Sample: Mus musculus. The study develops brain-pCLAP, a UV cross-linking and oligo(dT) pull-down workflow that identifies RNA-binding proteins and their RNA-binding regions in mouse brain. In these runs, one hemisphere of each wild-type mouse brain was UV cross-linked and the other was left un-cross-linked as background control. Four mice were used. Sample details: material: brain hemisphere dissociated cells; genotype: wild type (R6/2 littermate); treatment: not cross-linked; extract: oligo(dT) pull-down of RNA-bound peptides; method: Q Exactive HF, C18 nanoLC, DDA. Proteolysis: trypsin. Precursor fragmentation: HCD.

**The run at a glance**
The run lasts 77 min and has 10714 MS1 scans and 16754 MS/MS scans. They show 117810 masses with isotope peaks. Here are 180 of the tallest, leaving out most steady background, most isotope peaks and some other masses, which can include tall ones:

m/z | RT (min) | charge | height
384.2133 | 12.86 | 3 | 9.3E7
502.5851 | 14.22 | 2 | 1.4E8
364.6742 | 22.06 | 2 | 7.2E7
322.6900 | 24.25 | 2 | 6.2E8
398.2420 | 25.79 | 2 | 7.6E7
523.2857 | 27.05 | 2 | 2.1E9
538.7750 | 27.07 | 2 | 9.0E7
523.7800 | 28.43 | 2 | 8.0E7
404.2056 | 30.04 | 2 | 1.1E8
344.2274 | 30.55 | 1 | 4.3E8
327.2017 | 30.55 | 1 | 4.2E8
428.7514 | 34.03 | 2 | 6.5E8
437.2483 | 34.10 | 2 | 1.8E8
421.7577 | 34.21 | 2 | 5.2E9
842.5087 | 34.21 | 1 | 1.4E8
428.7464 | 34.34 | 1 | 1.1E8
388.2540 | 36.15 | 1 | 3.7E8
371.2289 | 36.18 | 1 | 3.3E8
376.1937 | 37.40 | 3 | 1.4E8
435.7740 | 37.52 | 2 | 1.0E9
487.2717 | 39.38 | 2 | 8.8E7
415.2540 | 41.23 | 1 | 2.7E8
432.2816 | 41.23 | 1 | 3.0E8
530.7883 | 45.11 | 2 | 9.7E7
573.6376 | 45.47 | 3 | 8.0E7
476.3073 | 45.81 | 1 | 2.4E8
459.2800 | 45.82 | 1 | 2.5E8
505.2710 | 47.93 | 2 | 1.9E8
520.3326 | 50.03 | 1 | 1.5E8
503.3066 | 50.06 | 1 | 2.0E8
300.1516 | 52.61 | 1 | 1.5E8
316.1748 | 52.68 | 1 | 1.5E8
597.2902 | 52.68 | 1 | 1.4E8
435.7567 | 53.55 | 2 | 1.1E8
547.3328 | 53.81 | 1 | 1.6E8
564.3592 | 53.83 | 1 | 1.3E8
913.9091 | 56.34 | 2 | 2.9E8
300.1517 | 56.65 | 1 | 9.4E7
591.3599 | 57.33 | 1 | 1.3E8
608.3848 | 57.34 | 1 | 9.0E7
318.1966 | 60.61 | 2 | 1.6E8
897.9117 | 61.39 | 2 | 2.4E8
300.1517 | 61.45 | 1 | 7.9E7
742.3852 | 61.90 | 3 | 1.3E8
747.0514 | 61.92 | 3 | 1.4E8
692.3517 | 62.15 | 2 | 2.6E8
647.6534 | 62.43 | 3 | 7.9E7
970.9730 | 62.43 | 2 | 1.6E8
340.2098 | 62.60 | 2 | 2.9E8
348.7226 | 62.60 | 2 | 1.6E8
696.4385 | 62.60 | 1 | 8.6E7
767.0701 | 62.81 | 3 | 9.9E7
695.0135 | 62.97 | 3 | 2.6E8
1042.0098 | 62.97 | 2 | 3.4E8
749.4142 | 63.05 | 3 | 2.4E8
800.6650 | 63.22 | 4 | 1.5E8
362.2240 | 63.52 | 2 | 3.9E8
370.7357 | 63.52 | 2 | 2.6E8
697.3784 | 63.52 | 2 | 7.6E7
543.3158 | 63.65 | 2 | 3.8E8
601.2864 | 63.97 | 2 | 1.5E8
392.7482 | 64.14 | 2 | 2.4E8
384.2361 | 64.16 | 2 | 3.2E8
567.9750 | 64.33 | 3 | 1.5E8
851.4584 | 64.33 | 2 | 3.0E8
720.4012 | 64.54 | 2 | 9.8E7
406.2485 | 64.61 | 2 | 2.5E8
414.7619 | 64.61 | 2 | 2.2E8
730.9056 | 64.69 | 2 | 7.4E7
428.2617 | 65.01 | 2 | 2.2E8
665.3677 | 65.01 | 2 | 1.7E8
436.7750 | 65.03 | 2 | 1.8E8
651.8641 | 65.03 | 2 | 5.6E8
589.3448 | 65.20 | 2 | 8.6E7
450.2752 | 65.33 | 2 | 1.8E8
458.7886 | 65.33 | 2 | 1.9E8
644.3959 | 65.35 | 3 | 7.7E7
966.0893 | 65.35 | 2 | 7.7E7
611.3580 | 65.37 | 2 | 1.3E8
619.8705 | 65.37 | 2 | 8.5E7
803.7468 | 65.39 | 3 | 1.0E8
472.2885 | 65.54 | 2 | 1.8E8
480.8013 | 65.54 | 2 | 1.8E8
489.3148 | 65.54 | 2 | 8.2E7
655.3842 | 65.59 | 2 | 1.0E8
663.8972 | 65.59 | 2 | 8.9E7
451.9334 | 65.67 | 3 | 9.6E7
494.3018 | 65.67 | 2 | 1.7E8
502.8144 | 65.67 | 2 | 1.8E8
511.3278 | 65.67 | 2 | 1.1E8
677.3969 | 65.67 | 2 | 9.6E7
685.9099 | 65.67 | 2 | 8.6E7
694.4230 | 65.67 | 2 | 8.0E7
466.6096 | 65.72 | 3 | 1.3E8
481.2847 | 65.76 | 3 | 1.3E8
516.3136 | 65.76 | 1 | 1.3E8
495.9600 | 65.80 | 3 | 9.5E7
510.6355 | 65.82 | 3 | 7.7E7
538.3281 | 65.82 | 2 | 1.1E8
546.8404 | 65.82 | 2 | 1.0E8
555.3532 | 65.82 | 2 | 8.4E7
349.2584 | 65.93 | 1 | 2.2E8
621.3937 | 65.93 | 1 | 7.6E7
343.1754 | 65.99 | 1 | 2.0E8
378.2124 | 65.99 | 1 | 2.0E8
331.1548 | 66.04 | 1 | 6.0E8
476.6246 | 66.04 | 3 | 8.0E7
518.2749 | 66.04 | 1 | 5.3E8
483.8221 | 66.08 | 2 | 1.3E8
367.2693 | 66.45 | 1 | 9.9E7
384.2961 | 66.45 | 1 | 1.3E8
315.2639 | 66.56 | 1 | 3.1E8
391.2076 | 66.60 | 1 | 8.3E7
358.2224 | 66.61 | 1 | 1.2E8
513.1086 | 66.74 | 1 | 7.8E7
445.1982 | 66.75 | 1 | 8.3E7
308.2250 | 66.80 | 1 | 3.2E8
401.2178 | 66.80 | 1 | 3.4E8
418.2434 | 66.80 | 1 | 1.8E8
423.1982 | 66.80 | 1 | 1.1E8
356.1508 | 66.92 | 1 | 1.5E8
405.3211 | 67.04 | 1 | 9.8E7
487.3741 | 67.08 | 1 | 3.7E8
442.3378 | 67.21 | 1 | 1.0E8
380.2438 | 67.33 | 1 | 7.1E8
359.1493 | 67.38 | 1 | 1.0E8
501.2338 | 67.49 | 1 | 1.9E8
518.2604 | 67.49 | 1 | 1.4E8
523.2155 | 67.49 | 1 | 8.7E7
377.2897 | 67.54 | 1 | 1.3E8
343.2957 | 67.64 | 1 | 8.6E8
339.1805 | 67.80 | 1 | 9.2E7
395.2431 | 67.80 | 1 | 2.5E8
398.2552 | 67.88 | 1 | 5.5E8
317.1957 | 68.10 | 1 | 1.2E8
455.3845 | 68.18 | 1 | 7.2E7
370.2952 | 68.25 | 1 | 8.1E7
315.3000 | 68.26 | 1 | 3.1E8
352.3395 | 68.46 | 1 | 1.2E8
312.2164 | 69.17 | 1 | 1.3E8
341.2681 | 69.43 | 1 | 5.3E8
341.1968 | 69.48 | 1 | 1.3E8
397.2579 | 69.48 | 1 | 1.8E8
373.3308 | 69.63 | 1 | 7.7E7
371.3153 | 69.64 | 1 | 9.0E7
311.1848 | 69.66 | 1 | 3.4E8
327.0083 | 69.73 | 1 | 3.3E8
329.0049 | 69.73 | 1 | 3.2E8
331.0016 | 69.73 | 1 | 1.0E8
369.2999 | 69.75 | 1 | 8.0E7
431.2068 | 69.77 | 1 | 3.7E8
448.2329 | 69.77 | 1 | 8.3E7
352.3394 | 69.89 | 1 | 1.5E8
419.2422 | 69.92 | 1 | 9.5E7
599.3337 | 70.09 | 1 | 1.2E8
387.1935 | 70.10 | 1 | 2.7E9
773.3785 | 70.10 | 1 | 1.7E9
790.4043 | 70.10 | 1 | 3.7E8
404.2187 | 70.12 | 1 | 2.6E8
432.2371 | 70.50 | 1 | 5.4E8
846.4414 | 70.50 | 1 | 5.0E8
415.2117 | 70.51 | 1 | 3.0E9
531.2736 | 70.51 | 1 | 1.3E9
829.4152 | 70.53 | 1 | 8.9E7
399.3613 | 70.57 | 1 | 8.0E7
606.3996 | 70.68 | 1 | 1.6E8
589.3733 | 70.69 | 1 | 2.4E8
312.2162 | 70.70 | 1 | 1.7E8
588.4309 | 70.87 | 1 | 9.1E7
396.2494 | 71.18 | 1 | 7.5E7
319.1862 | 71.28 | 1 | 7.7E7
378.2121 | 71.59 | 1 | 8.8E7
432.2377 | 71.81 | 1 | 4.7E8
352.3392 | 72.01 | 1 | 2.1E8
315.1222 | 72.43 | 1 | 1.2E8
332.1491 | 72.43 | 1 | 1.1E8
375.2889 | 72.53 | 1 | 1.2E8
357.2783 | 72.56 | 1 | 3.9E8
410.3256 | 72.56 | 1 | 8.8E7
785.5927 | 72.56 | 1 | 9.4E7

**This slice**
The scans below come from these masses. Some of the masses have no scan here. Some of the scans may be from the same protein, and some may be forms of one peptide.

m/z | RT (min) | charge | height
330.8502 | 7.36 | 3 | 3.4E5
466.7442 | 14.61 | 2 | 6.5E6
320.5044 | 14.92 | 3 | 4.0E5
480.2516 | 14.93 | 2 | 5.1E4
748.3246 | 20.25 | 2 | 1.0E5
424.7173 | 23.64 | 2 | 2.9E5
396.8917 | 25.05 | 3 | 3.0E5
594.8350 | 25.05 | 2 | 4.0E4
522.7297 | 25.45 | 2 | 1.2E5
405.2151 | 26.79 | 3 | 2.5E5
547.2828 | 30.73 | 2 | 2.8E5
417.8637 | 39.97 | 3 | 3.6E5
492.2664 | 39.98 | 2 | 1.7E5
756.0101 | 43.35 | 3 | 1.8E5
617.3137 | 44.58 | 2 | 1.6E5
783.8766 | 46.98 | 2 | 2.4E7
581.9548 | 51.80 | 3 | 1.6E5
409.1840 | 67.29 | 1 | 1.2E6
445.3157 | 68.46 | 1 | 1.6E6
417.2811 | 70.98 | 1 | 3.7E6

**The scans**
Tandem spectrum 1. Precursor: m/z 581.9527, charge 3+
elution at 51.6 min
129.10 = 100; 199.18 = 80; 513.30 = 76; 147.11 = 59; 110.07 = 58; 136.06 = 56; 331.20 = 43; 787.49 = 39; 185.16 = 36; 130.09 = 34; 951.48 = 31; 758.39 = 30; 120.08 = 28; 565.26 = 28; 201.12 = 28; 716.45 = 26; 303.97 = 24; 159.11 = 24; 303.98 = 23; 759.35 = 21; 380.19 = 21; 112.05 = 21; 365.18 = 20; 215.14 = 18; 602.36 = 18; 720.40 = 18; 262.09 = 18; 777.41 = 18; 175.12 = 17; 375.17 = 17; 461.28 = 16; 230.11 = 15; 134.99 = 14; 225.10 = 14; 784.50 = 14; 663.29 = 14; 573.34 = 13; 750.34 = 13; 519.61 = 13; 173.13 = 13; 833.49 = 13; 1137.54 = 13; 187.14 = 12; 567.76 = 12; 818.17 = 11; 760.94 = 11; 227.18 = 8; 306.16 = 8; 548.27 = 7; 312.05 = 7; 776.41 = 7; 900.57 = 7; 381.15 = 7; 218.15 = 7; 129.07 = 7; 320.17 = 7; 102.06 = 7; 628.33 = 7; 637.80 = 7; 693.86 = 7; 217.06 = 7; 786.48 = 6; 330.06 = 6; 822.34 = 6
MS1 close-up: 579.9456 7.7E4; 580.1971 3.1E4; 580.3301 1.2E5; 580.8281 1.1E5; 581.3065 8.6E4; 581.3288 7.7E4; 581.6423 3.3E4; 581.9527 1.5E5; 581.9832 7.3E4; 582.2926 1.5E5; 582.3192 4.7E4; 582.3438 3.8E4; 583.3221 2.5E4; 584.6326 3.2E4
Fragment matches: {"E immonium": 102.06, "H immonium": 110.07, "y1-H2O": 129.10, "y1-NH3": 130.09, "y1": 147.11, "a2": 199.18, "b2": 227.18, "y2": 365.18, "internal DAGH": 381.15, "y4": 565.26, "y11^2+": 637.80, "y14-H2O^2+": 750.34, "y14^2+": 759.35, "y10": 1137.54}
Top candidate: LIDAGHSEAATIAEW[+31.9898]K
Confidence: 40%
Next best: other (60%)

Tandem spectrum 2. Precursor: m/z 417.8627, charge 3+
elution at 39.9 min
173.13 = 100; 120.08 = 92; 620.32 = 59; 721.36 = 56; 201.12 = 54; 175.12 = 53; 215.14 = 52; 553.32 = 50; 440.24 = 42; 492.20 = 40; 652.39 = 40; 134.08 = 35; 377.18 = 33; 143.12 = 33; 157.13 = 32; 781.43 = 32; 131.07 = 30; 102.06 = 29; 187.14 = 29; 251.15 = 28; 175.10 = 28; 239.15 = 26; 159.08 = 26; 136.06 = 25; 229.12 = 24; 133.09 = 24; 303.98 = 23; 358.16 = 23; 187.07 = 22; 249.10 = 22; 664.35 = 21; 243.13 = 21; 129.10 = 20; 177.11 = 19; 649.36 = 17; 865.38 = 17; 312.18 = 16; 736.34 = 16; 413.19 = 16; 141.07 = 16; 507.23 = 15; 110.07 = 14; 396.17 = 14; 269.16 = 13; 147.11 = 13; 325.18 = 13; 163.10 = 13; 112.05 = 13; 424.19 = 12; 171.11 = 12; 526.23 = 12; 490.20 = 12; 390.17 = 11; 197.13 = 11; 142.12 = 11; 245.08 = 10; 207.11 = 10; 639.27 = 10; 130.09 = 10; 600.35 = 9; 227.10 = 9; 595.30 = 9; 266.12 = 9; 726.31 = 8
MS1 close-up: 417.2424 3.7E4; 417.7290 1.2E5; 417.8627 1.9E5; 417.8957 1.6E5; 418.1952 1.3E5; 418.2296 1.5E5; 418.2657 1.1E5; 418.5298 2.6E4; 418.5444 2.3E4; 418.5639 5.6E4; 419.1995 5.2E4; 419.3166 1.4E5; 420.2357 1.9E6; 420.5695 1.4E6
Fragment matches: {"H immonium": 110.07, "F immonium": 120.08, "y1": 175.12, "b2-NH3": 249.10, "b2": 266.12, "y3": 377.18, "b3-NH3": 396.17, "b3": 413.19, "y4": 492.20, "b5-H2O": 595.30, "y5": 639.27, "y6": 726.31}
Top candidate: QHFISFDSDR
Confidence: 98%
Apparently also in the isolation window: LEDLEVIQHR (3+), giving b2 243.13, y2 312.18, b3 358.16, y3 440.24, y4 553.32, y5 652.39, y6 781.43

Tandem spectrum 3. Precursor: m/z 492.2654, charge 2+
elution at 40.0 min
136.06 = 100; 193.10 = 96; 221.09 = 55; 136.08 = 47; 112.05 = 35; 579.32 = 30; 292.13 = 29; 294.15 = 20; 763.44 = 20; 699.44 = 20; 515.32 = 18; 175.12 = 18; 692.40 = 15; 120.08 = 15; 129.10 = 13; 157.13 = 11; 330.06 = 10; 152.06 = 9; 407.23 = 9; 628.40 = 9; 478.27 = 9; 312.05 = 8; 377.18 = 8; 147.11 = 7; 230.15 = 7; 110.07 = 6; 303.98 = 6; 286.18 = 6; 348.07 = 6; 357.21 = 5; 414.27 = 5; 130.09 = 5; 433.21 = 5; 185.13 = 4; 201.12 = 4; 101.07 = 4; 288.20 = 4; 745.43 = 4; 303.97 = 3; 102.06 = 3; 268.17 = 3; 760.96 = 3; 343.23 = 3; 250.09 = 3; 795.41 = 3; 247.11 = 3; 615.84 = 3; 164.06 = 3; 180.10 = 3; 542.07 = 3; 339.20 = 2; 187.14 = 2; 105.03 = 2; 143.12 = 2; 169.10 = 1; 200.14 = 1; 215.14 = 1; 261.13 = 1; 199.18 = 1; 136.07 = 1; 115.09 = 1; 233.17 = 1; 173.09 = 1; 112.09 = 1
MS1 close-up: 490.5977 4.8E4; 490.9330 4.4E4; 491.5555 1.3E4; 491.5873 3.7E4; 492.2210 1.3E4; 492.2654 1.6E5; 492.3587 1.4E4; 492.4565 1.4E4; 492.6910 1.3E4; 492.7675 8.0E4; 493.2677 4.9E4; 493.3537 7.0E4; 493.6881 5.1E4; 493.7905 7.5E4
Fragment matches: {"y1-H2O": 129.10, "y1-NH3": 130.09, "Y immonium": 136.08, "y1": 147.11, "internal AL-CO": 157.13, "internal TA": 173.09, "internal AL": 185.13, "internal LT-CO": 187.14, "a2": 193.10, "internal LT": 215.14, "b2": 221.09, "y2-CH4SO": 230.15, "internal IM[+15.9949]": 261.13, "internal ALT-H2O": 268.17, "internal ALT": 286.18, "b3": 292.13, "y2": 294.15, "y3-CH4SO": 343.23, "internal ALTA": 357.21, "y3": 407.23, "y4-CH4SO": 414.27, "internal TAIM[+15.9949]": 433.21, "y4": 478.27, "y5-CH4SO": 515.32, "y5": 579.32, "y6-CH4SO": 628.40, "y6": 692.40, "y7-CH4SO": 699.44, "y7-H2O": 745.43, "y7": 763.44}
Top candidate: GYALTAIM[+15.9949]K
Confidence: 95%

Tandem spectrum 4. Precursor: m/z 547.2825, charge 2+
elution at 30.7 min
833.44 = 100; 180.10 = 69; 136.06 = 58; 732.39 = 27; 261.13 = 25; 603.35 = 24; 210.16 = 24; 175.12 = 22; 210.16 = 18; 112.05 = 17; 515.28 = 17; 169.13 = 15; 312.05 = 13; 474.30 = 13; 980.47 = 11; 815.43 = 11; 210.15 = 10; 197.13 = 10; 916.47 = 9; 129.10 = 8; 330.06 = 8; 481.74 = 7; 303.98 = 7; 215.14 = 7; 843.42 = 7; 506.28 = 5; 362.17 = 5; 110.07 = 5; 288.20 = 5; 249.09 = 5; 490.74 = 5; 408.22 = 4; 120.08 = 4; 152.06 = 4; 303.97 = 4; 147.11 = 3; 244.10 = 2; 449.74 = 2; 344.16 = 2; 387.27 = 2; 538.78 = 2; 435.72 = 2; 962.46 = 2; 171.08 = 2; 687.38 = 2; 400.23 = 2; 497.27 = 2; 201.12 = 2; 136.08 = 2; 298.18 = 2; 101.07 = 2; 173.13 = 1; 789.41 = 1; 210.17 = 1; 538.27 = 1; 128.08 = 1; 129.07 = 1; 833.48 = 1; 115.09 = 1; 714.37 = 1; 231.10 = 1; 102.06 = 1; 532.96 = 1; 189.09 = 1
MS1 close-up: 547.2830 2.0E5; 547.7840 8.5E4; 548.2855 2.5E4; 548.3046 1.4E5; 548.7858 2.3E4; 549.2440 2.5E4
Fragment matches: {"E immonium": 102.06, "y1": 175.12, "b2-CH4SO": 197.13, "internal TE": 231.10, "internal M[+15.9949]T": 249.09, "b2": 261.13, "y2": 288.20, "b3-CH4SO": 298.18, "b3-H2O": 344.16, "b3": 362.17, "y3": 387.27, "y7-H2O^2+": 408.22, "y4": 474.30, "y8-H2O^2+": 481.74, "y8^2+": 490.74, "p-CH4SO^2+": 515.28, "p-H2O^2+": 538.27, "y5": 603.35, "y6-H2O": 714.37, "y6": 732.39, "y7-H2O": 815.43, "y7": 833.44, "y8-CH4SO": 916.47, "y8-H2O": 962.46, "y8": 980.47}
Top candidate: LM[+15.9949]TEESVIR
Confidence: 99%

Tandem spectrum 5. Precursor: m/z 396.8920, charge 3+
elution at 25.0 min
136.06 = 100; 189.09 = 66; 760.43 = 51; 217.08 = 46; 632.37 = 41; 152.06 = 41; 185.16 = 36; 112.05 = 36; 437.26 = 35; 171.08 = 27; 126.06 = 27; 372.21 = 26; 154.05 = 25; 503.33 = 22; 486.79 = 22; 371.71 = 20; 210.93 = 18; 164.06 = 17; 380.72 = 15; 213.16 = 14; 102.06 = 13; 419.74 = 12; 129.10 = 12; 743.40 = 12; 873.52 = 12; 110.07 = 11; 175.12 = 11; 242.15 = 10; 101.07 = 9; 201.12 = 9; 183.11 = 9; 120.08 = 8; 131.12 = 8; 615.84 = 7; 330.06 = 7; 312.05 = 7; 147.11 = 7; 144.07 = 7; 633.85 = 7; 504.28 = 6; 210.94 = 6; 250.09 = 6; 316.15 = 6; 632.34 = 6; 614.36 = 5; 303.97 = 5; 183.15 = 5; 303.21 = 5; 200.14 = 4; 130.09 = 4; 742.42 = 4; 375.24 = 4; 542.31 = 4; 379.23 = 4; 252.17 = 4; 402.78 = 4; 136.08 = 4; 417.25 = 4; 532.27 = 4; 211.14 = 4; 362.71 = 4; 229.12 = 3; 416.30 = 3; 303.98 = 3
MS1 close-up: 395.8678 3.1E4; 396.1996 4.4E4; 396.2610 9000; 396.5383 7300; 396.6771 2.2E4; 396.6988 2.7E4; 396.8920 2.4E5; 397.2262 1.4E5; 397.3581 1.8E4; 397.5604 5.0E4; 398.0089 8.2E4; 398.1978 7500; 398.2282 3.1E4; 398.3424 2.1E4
Fragment matches: {"Q immonium": 101.07, "E immonium": 102.06, "y1-H2O": 129.10, "y1-NH3": 130.09, "y1": 147.11, "internal SI-H2O": 183.11, "internal VL-CO": 185.16, "a2": 189.09, "y3-NH3^2+": 200.14, "internal SI": 201.12, "internal VL": 213.16, "b2": 217.08, "internal EV": 229.12, "internal LQ": 242.15, "y4^2+": 252.17, "y2": 303.21, "b3": 316.15, "y6-H2O^2+": 371.71, "y6-NH3^2+": 372.21, "y6^2+": 380.72, "y3": 416.30, "y7^2+": 437.26, "y8^2+": 486.79, "y4": 503.33, "y9-H2O^2+": 542.31, "y5-H2O": 614.36, "y5": 632.37, "y6-H2O": 742.42, "y6-NH3": 743.40, "y6": 760.43, "y7": 873.52}
Top candidate: SEVLQESIRK
Confidence: 99%

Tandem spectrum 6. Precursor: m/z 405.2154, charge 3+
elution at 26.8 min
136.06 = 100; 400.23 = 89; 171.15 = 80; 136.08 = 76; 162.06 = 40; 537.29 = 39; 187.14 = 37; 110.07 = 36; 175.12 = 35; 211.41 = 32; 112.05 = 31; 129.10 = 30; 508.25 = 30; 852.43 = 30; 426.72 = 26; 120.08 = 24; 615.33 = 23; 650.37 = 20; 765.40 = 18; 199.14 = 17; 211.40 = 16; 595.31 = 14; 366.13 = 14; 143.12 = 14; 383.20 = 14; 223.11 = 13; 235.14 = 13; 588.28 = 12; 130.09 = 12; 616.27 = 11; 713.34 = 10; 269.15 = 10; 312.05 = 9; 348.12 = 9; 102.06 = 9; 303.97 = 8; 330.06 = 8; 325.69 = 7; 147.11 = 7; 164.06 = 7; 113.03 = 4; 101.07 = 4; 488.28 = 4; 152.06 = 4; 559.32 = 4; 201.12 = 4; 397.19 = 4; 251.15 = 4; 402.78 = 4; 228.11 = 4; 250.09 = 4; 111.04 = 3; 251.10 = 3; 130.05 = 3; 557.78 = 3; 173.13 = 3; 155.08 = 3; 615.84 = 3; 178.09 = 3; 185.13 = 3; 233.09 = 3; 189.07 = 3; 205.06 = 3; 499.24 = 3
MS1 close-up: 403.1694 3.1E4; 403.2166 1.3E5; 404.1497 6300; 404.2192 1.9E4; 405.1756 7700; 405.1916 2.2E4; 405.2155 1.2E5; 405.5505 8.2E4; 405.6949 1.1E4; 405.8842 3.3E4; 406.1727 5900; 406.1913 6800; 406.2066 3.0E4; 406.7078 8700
Fragment matches: {"Q immonium": 101.07, "H immonium": 110.07, "Y immonium": 136.08, "a2": 171.15, "y1": 175.12, "b2": 199.14, "internal YS-CO": 223.11, "internal YS-H2O": 233.09, "internal YS": 251.10, "internal LH": 251.15, "y4^2+": 269.15, "y5^2+": 325.69, "internal YSD-H2O": 348.12, "internal YSD": 366.13, "y6^2+": 383.20, "y3": 400.23, "y7^2+": 426.72, "y8-H2O^2+": 499.24, "y8^2+": 508.25, "y4": 537.29, "y9^2+": 557.78, "y5": 650.37, "y6": 765.40, "y7": 852.43}
Top candidate: VVYSDLHPQR
Confidence: 99%

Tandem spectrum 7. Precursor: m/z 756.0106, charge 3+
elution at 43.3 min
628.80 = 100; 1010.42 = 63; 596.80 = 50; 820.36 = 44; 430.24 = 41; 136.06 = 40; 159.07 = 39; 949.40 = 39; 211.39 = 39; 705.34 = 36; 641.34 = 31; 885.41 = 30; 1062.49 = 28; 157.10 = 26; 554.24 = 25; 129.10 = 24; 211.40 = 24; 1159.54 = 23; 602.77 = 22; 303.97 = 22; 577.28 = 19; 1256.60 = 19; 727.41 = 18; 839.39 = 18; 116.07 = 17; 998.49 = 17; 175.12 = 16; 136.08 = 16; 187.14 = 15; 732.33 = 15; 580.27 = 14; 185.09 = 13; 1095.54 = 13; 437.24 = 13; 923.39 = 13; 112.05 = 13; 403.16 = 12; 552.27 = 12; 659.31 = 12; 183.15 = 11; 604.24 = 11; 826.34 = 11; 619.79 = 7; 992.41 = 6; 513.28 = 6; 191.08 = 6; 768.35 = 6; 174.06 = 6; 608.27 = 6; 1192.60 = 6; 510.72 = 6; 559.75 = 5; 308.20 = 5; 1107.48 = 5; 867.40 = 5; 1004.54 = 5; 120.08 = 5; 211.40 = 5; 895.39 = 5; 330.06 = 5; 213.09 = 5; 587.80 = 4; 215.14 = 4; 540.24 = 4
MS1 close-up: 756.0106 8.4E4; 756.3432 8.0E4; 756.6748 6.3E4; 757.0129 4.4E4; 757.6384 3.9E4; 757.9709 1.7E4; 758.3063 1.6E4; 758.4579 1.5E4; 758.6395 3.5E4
Fragment matches: {"Y immonium": 136.08, "a2": 157.10, "y1": 175.12, "b2": 185.09, "internal DP": 213.09, "internal PPL": 308.20, "b3": 403.16, "y4": 430.24, "internal PPLE": 437.24, "y5-CH4SO": 513.28, "internal PPLED": 552.27, "b9^2+": 554.24, "y5": 577.28, "y11^2+": 580.27, "y12-CH4SO^2+": 596.80, "b10^2+": 602.77, "b5": 604.24, "y12-H2O^2+": 619.79, "y12^2+": 628.80, "y7-CH4SO": 641.34, "b11^2+": 659.31, "y7": 705.34, "b6": 732.33, "y8": 820.36, "a7": 867.40, "y9-CH4SO": 885.41, "b7": 895.39, "y9": 949.40, "b8-H2O": 992.41, "y10-CH4SO": 998.49, "b8": 1010.42, "y10": 1062.49, "y11-CH4SO": 1095.54, "b9": 1107.48, "y11": 1159.54, "y12-CH4SO": 1192.60, "y12": 1256.60}
Top candidate: SPW[+31.9898]SNKYDPPLEDGAM[+15.9949]PSAR
Confidence: 90%

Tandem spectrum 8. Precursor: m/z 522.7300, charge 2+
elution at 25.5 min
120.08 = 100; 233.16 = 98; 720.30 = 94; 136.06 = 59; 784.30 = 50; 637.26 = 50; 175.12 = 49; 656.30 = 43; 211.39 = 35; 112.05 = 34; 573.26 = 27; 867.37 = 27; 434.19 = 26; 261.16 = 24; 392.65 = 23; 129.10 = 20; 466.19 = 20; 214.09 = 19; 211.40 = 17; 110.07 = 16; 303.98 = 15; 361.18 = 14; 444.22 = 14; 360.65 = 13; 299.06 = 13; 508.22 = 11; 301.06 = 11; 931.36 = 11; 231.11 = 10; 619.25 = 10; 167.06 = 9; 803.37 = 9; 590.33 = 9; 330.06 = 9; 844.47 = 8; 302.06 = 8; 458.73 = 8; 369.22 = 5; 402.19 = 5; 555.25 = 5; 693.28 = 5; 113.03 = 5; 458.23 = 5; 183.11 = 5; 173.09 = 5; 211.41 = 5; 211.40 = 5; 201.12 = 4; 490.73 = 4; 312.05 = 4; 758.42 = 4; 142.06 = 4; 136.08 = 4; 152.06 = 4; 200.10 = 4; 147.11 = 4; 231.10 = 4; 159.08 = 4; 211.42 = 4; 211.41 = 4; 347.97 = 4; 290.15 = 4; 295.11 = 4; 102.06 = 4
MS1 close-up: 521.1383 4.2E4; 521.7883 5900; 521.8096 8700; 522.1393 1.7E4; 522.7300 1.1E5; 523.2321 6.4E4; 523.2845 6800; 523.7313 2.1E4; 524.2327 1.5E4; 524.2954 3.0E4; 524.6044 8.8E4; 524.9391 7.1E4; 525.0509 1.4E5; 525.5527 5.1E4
Fragment matches: {"E immonium": 102.06, "F immonium": 120.08, "y1": 175.12, "a2": 233.16, "b2": 261.16, "y2": 290.15, "internal FM[+15.9949]": 295.11, "y6-CH4SO^2+": 360.65, "y3": 361.18, "y6^2+": 392.65, "y7-CH4SO^2+": 434.19, "y4-CH4SO": 444.22, "y7^2+": 466.19, "p-CH4SO^2+": 490.73, "y4": 508.22, "y5-CH4SO": 573.26, "y5-H2O": 619.25, "y5": 637.26, "y6-CH4SO": 720.30, "y6": 784.30, "y7-CH4SO": 867.37, "y7": 931.36}
Top candidate: LFM[+15.9949]EM[+15.9949]ADR
Confidence: 99%

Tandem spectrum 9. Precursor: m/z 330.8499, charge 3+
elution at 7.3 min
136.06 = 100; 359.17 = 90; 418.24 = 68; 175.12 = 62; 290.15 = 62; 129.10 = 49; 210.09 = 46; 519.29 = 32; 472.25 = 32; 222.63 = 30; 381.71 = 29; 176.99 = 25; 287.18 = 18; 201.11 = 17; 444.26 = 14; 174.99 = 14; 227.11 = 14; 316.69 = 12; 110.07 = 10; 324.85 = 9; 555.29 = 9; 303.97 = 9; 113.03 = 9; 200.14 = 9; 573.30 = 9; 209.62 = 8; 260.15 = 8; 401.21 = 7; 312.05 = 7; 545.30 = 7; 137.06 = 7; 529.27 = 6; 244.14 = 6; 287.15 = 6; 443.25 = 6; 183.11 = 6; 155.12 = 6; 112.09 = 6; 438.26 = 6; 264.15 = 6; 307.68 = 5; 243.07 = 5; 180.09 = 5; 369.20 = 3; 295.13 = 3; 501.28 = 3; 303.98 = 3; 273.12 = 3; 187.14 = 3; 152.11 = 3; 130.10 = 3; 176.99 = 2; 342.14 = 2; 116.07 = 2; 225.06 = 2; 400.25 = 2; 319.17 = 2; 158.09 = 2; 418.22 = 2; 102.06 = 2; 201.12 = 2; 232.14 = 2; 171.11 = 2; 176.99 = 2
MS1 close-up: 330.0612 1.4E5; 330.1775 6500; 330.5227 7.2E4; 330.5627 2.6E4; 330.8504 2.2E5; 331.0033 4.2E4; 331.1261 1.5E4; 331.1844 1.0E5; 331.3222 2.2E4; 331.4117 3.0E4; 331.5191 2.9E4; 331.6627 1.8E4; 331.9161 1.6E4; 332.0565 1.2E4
Fragment matches: {"R-NH3 immonium": 112.09, "y1-NH3": 158.09, "y1": 175.12, "b3^2+": 180.09, "y3-NH3^2+": 201.11, "y3^2+": 209.62, "b2-NH3": 227.11, "b2": 244.14, "y4^2+": 260.15, "y2-NH3": 273.12, "b5^2+": 287.15, "y2": 290.15, "y5-H2O^2+": 307.68, "y5^2+": 316.69, "p-H2O^3+": 324.85, "b3-NH3": 342.14, "b3": 359.17, "y3-NH3": 401.21, "y3": 418.24, "y7-H2O^2+": 443.25, "a4": 444.26, "b4": 472.25, "y4-H2O": 501.28, "y4": 519.29, "a5": 545.30, "b5-H2O": 555.29, "b5": 573.30}
Top candidate: SRN[+0.9840]LTKDR
Confidence: 99%

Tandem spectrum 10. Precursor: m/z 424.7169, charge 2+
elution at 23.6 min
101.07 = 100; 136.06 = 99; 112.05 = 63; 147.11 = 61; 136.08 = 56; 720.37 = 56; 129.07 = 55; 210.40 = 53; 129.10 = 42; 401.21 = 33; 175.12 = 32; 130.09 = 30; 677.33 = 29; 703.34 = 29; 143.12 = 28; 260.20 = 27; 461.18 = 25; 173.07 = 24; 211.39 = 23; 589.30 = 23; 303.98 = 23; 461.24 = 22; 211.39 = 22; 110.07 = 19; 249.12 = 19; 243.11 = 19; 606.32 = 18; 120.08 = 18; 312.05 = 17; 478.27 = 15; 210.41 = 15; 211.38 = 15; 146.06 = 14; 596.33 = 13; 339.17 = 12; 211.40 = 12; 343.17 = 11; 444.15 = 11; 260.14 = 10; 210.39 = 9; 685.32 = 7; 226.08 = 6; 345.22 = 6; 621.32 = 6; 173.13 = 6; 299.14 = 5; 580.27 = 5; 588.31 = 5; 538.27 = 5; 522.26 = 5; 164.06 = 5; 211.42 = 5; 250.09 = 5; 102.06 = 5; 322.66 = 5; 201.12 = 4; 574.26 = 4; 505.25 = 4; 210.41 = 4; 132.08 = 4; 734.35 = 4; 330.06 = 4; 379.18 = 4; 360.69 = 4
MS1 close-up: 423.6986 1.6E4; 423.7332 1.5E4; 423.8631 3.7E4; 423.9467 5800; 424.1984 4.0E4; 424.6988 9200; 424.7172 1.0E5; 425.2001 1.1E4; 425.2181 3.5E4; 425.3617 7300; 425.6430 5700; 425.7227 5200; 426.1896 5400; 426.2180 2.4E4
Fragment matches: {"a2": 101.07, "b2": 129.07, "y1-H2O": 129.10, "y1-NH3": 130.09, "y1": 147.11, "b3-NH3": 226.08, "b3": 243.11, "y2": 260.20, "y5^2+": 360.69, "internal NQW[+31.9898]": 461.18, "y3-NH3": 461.24, "y3": 478.27, "internal NQW[+31.9898]I": 574.26, "y4-H2O": 588.31, "y4-NH3": 589.30, "y4": 606.32, "y5-NH3": 703.34, "y5": 720.37}
Top candidate: GANQW[+31.9898]IK
Confidence: 90%

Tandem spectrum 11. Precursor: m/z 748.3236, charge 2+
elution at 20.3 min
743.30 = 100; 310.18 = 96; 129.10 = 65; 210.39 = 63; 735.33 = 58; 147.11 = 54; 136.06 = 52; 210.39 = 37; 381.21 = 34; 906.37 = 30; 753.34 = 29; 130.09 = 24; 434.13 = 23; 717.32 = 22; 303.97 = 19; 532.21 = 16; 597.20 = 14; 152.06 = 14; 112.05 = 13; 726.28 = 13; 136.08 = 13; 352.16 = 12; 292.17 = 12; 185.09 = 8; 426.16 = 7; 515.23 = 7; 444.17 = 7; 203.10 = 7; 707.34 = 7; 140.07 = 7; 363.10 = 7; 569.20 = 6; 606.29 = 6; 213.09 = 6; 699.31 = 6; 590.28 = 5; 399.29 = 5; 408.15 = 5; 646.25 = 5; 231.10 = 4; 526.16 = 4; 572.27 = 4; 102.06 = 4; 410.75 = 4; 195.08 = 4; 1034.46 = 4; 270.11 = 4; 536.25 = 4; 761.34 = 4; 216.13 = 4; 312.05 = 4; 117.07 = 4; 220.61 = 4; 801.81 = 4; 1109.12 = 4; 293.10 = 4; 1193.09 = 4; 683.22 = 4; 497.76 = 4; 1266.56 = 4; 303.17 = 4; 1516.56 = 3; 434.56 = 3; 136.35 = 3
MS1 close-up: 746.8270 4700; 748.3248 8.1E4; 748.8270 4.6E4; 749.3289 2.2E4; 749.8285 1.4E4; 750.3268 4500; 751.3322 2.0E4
Fragment matches: {"a1": 102.06, "y1-H2O": 129.10, "y1-NH3": 130.09, "Y immonium": 136.08, "y1": 147.11, "a2": 203.10, "b2-H2O": 213.09, "internal SK": 216.13, "b2": 231.10, "b3-H2O": 270.11, "y2-H2O": 292.17, "internal SSK": 303.17, "y2": 310.18, "internal PNC[+47.9847]": 363.10, "y3": 381.21, "internal PNC[+47.9847]A": 434.13, "b5-H2O": 444.17, "internal YPNC[+47.9847]": 526.16, "y4": 532.21, "b6-H2O": 572.27, "b6": 590.28, "internal PNC[+47.9847]AY": 597.20, "y5": 646.25, "y6-NH3": 726.28, "b7-H2O": 735.33, "y6": 743.30, "b7": 753.34, "y7": 906.37, "y8": 1034.46}
Top candidate: ETGSSKYPNC[+47.9847]AYK
Confidence: 90%

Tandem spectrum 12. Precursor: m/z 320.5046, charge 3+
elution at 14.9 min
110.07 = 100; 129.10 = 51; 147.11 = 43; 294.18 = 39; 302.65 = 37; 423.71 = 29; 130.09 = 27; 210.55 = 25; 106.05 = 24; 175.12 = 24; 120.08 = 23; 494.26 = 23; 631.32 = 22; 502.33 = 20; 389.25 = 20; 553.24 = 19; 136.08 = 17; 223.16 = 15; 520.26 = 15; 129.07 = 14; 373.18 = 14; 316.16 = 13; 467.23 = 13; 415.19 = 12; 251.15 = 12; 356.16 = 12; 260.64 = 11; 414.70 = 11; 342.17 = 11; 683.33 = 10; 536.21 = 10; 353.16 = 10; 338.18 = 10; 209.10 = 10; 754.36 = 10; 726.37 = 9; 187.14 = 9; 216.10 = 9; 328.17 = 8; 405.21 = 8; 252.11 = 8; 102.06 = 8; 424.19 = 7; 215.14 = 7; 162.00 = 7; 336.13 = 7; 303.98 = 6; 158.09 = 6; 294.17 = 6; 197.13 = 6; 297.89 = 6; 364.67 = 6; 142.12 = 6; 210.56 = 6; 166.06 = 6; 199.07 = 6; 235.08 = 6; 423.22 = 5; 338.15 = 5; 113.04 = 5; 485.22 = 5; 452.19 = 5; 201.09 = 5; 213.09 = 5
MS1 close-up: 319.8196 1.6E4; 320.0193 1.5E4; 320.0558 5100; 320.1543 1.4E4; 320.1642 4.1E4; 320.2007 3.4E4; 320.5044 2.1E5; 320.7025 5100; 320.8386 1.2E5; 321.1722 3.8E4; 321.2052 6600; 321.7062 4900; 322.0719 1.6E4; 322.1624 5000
Fragment matches: {"E immonium": 102.06, "H immonium": 110.07, "F immonium": 120.08, "y1-H2O": 129.10, "y1-NH3": 130.09, "y1": 147.11, "a2": 187.14, "b2-H2O": 197.13, "internal AE": 201.09, "internal HA": 209.10, "b2": 215.14, "internal TN": 216.10, "internal NH": 252.11, "y2": 294.18, "y5^2+": 316.16, "internal HAE": 338.15, "internal TNH": 353.16, "y6-NH3^2+": 364.67, "y6^2+": 373.18, "y3-H2O": 405.21, "y7-H2O^2+": 414.70, "y7-NH3^2+": 415.19, "y3": 423.22, "y7^2+": 423.71, "internal TNHA": 424.19, "internal NHAE": 452.19, "internal HAEF": 485.22, "y4": 494.26, "y5": 631.32}
Top candidate: LTNHAEFK
Confidence: 99%

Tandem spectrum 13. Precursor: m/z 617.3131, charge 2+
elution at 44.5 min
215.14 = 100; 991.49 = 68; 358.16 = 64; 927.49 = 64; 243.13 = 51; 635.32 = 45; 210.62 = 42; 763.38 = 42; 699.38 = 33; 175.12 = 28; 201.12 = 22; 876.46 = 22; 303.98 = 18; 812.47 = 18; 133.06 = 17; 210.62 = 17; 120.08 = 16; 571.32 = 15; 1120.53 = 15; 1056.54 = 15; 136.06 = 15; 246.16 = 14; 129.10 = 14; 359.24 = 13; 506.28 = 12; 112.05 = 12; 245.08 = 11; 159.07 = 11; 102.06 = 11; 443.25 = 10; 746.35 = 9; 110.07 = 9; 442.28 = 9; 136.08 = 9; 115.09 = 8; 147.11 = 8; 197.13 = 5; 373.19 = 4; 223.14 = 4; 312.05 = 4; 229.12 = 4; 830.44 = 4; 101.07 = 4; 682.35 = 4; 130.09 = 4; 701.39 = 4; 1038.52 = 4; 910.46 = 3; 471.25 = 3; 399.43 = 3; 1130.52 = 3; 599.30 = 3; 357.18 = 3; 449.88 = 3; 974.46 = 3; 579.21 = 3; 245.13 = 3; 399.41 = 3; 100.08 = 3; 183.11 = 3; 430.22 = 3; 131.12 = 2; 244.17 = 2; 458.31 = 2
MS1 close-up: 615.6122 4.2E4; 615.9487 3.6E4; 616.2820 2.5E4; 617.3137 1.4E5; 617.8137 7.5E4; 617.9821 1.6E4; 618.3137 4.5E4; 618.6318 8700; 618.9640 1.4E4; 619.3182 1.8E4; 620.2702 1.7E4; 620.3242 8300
Fragment matches: {"Q immonium": 101.07, "E immonium": 102.06, "y1": 175.12, "internal DL-CO": 201.12, "a2": 215.14, "internal DL": 229.12, "b2": 243.13, "internal ED": 245.08, "y2": 246.16, "internal DLQ": 357.18, "b3": 358.16, "y3": 359.24, "y6-H2O^2+": 373.19, "y7-NH3^2+": 430.22, "y4-CH4SO": 442.28, "a4": 443.25, "b4": 471.25, "y4": 506.28, "y5-CH4SO": 571.32, "b5": 599.30, "y5": 635.32, "y6-CH4SO": 699.38, "y6-NH3": 746.35, "y6": 763.38, "y7-CH4SO": 812.47, "y7": 876.46, "y8-CH4SO": 927.49, "y8-NH3": 974.46, "y8": 991.49, "y9-CH4SO": 1056.54, "y9": 1120.53}
Top candidate: LEDLQEM[+15.9949]LAR
Confidence: 99%

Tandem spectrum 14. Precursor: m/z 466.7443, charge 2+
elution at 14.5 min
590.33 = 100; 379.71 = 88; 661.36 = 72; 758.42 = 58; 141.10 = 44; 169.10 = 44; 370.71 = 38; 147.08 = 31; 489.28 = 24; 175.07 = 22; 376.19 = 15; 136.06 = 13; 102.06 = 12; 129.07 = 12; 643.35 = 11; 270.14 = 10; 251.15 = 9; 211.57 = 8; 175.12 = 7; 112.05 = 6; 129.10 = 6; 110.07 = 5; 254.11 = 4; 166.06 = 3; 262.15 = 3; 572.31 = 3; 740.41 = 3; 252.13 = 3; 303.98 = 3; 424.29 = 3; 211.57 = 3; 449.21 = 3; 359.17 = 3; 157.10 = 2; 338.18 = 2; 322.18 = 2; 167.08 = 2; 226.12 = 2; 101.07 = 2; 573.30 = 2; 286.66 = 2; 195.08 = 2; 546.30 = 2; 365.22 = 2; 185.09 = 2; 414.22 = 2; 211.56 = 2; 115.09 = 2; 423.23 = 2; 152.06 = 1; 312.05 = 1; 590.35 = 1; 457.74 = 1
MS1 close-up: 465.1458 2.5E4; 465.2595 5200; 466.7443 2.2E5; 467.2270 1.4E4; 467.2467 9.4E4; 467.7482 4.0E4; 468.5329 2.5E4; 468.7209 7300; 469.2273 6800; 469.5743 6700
Fragment matches: {"a1": 102.06, "y1": 175.12, "b3-H2O": 254.11, "y2": 262.15, "y6-H2O^2+": 286.66, "y7-H2O^2+": 322.18, "p-H2O^2+": 457.74, "y6-H2O": 572.31, "y6-NH3": 573.30, "y6": 590.33, "y7-H2O": 643.35, "y7": 661.36}
Top candidate: EAAAGLGTSR
Confidence: 55%
Next best: other (45%)

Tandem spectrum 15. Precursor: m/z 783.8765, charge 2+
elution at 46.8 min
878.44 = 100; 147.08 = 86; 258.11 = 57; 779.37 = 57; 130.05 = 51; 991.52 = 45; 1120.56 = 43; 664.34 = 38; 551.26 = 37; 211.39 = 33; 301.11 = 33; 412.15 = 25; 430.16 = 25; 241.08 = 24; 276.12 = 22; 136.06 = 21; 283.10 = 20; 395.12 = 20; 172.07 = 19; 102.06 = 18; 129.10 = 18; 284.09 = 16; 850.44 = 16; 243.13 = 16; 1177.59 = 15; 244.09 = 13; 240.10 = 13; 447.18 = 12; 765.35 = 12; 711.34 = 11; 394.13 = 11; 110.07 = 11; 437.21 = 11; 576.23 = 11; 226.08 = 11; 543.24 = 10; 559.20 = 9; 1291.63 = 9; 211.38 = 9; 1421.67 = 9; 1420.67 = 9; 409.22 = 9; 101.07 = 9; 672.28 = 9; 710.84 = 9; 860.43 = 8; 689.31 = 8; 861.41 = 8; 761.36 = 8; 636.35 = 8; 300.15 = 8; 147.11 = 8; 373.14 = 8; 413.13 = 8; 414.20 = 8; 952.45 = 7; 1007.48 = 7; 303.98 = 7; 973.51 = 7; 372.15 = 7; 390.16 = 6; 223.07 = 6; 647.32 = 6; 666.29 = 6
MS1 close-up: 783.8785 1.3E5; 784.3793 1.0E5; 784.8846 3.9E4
Fragment matches: none
Top candidate: no reliable match

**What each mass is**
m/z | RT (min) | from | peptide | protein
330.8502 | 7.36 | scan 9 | SRN[+0.9840]LTKDR | RNASE1 of Bos taurus, a contaminant
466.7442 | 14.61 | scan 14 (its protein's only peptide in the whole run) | EAAAGLGTSR (uncertain) | Ankrd37, if the peptide is right (rests on one peptide)
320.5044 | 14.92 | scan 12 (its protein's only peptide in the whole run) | LTNHAEFK | Wdr47 (rests on one peptide)
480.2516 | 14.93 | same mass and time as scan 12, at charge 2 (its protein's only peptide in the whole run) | LTNHAEFK | Wdr47 (rests on one peptide)
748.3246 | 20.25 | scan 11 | ETGSSKYPNC[+47.9847]AYK | RNASE1 of Bos taurus, a contaminant
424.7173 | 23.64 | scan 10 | GANQW[+31.9898]IK | Pdha1
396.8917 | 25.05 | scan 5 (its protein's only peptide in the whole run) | SEVLQESIRK | Vps50 (rests on one peptide)
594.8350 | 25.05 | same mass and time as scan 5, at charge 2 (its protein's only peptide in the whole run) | SEVLQESIRK | Vps50 (rests on one peptide)
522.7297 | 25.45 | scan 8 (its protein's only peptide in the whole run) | LFM[+15.9949]EM[+15.9949]ADR | Naga (rests on one peptide)
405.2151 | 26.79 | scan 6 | VVYSDLHPQR | Hycc2
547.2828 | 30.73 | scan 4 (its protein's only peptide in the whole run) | LM[+15.9949]TEESVIR | Echdc1 (rests on one peptide)
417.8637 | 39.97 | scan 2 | QHFISFDSDR | Sri
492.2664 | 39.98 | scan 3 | GYALTAIM[+15.9949]K | Ap1g1 (or a close relative)
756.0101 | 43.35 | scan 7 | SPW[+31.9898]SNKYDPPLEDGAM[+15.9949]PSAR | Capzb
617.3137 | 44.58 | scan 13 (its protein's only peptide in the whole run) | LEDLQEM[+15.9949]LAR | Kalrn (rests on one peptide)
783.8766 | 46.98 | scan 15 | unknown | -
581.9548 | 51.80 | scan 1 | LIDAGHSEAATIAEW[+31.9898]K (only a guess) | Sptb, if the peptide is right
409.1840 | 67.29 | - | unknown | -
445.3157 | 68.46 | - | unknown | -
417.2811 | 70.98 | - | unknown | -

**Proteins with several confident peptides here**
- Scans 9 and 11: 2 peptides of Ribonuclease pancreatic (RNASE1, P61823, Bos taurus), a common contaminant. These scans cover residues 58-65 and 112-124 of its 150 residues.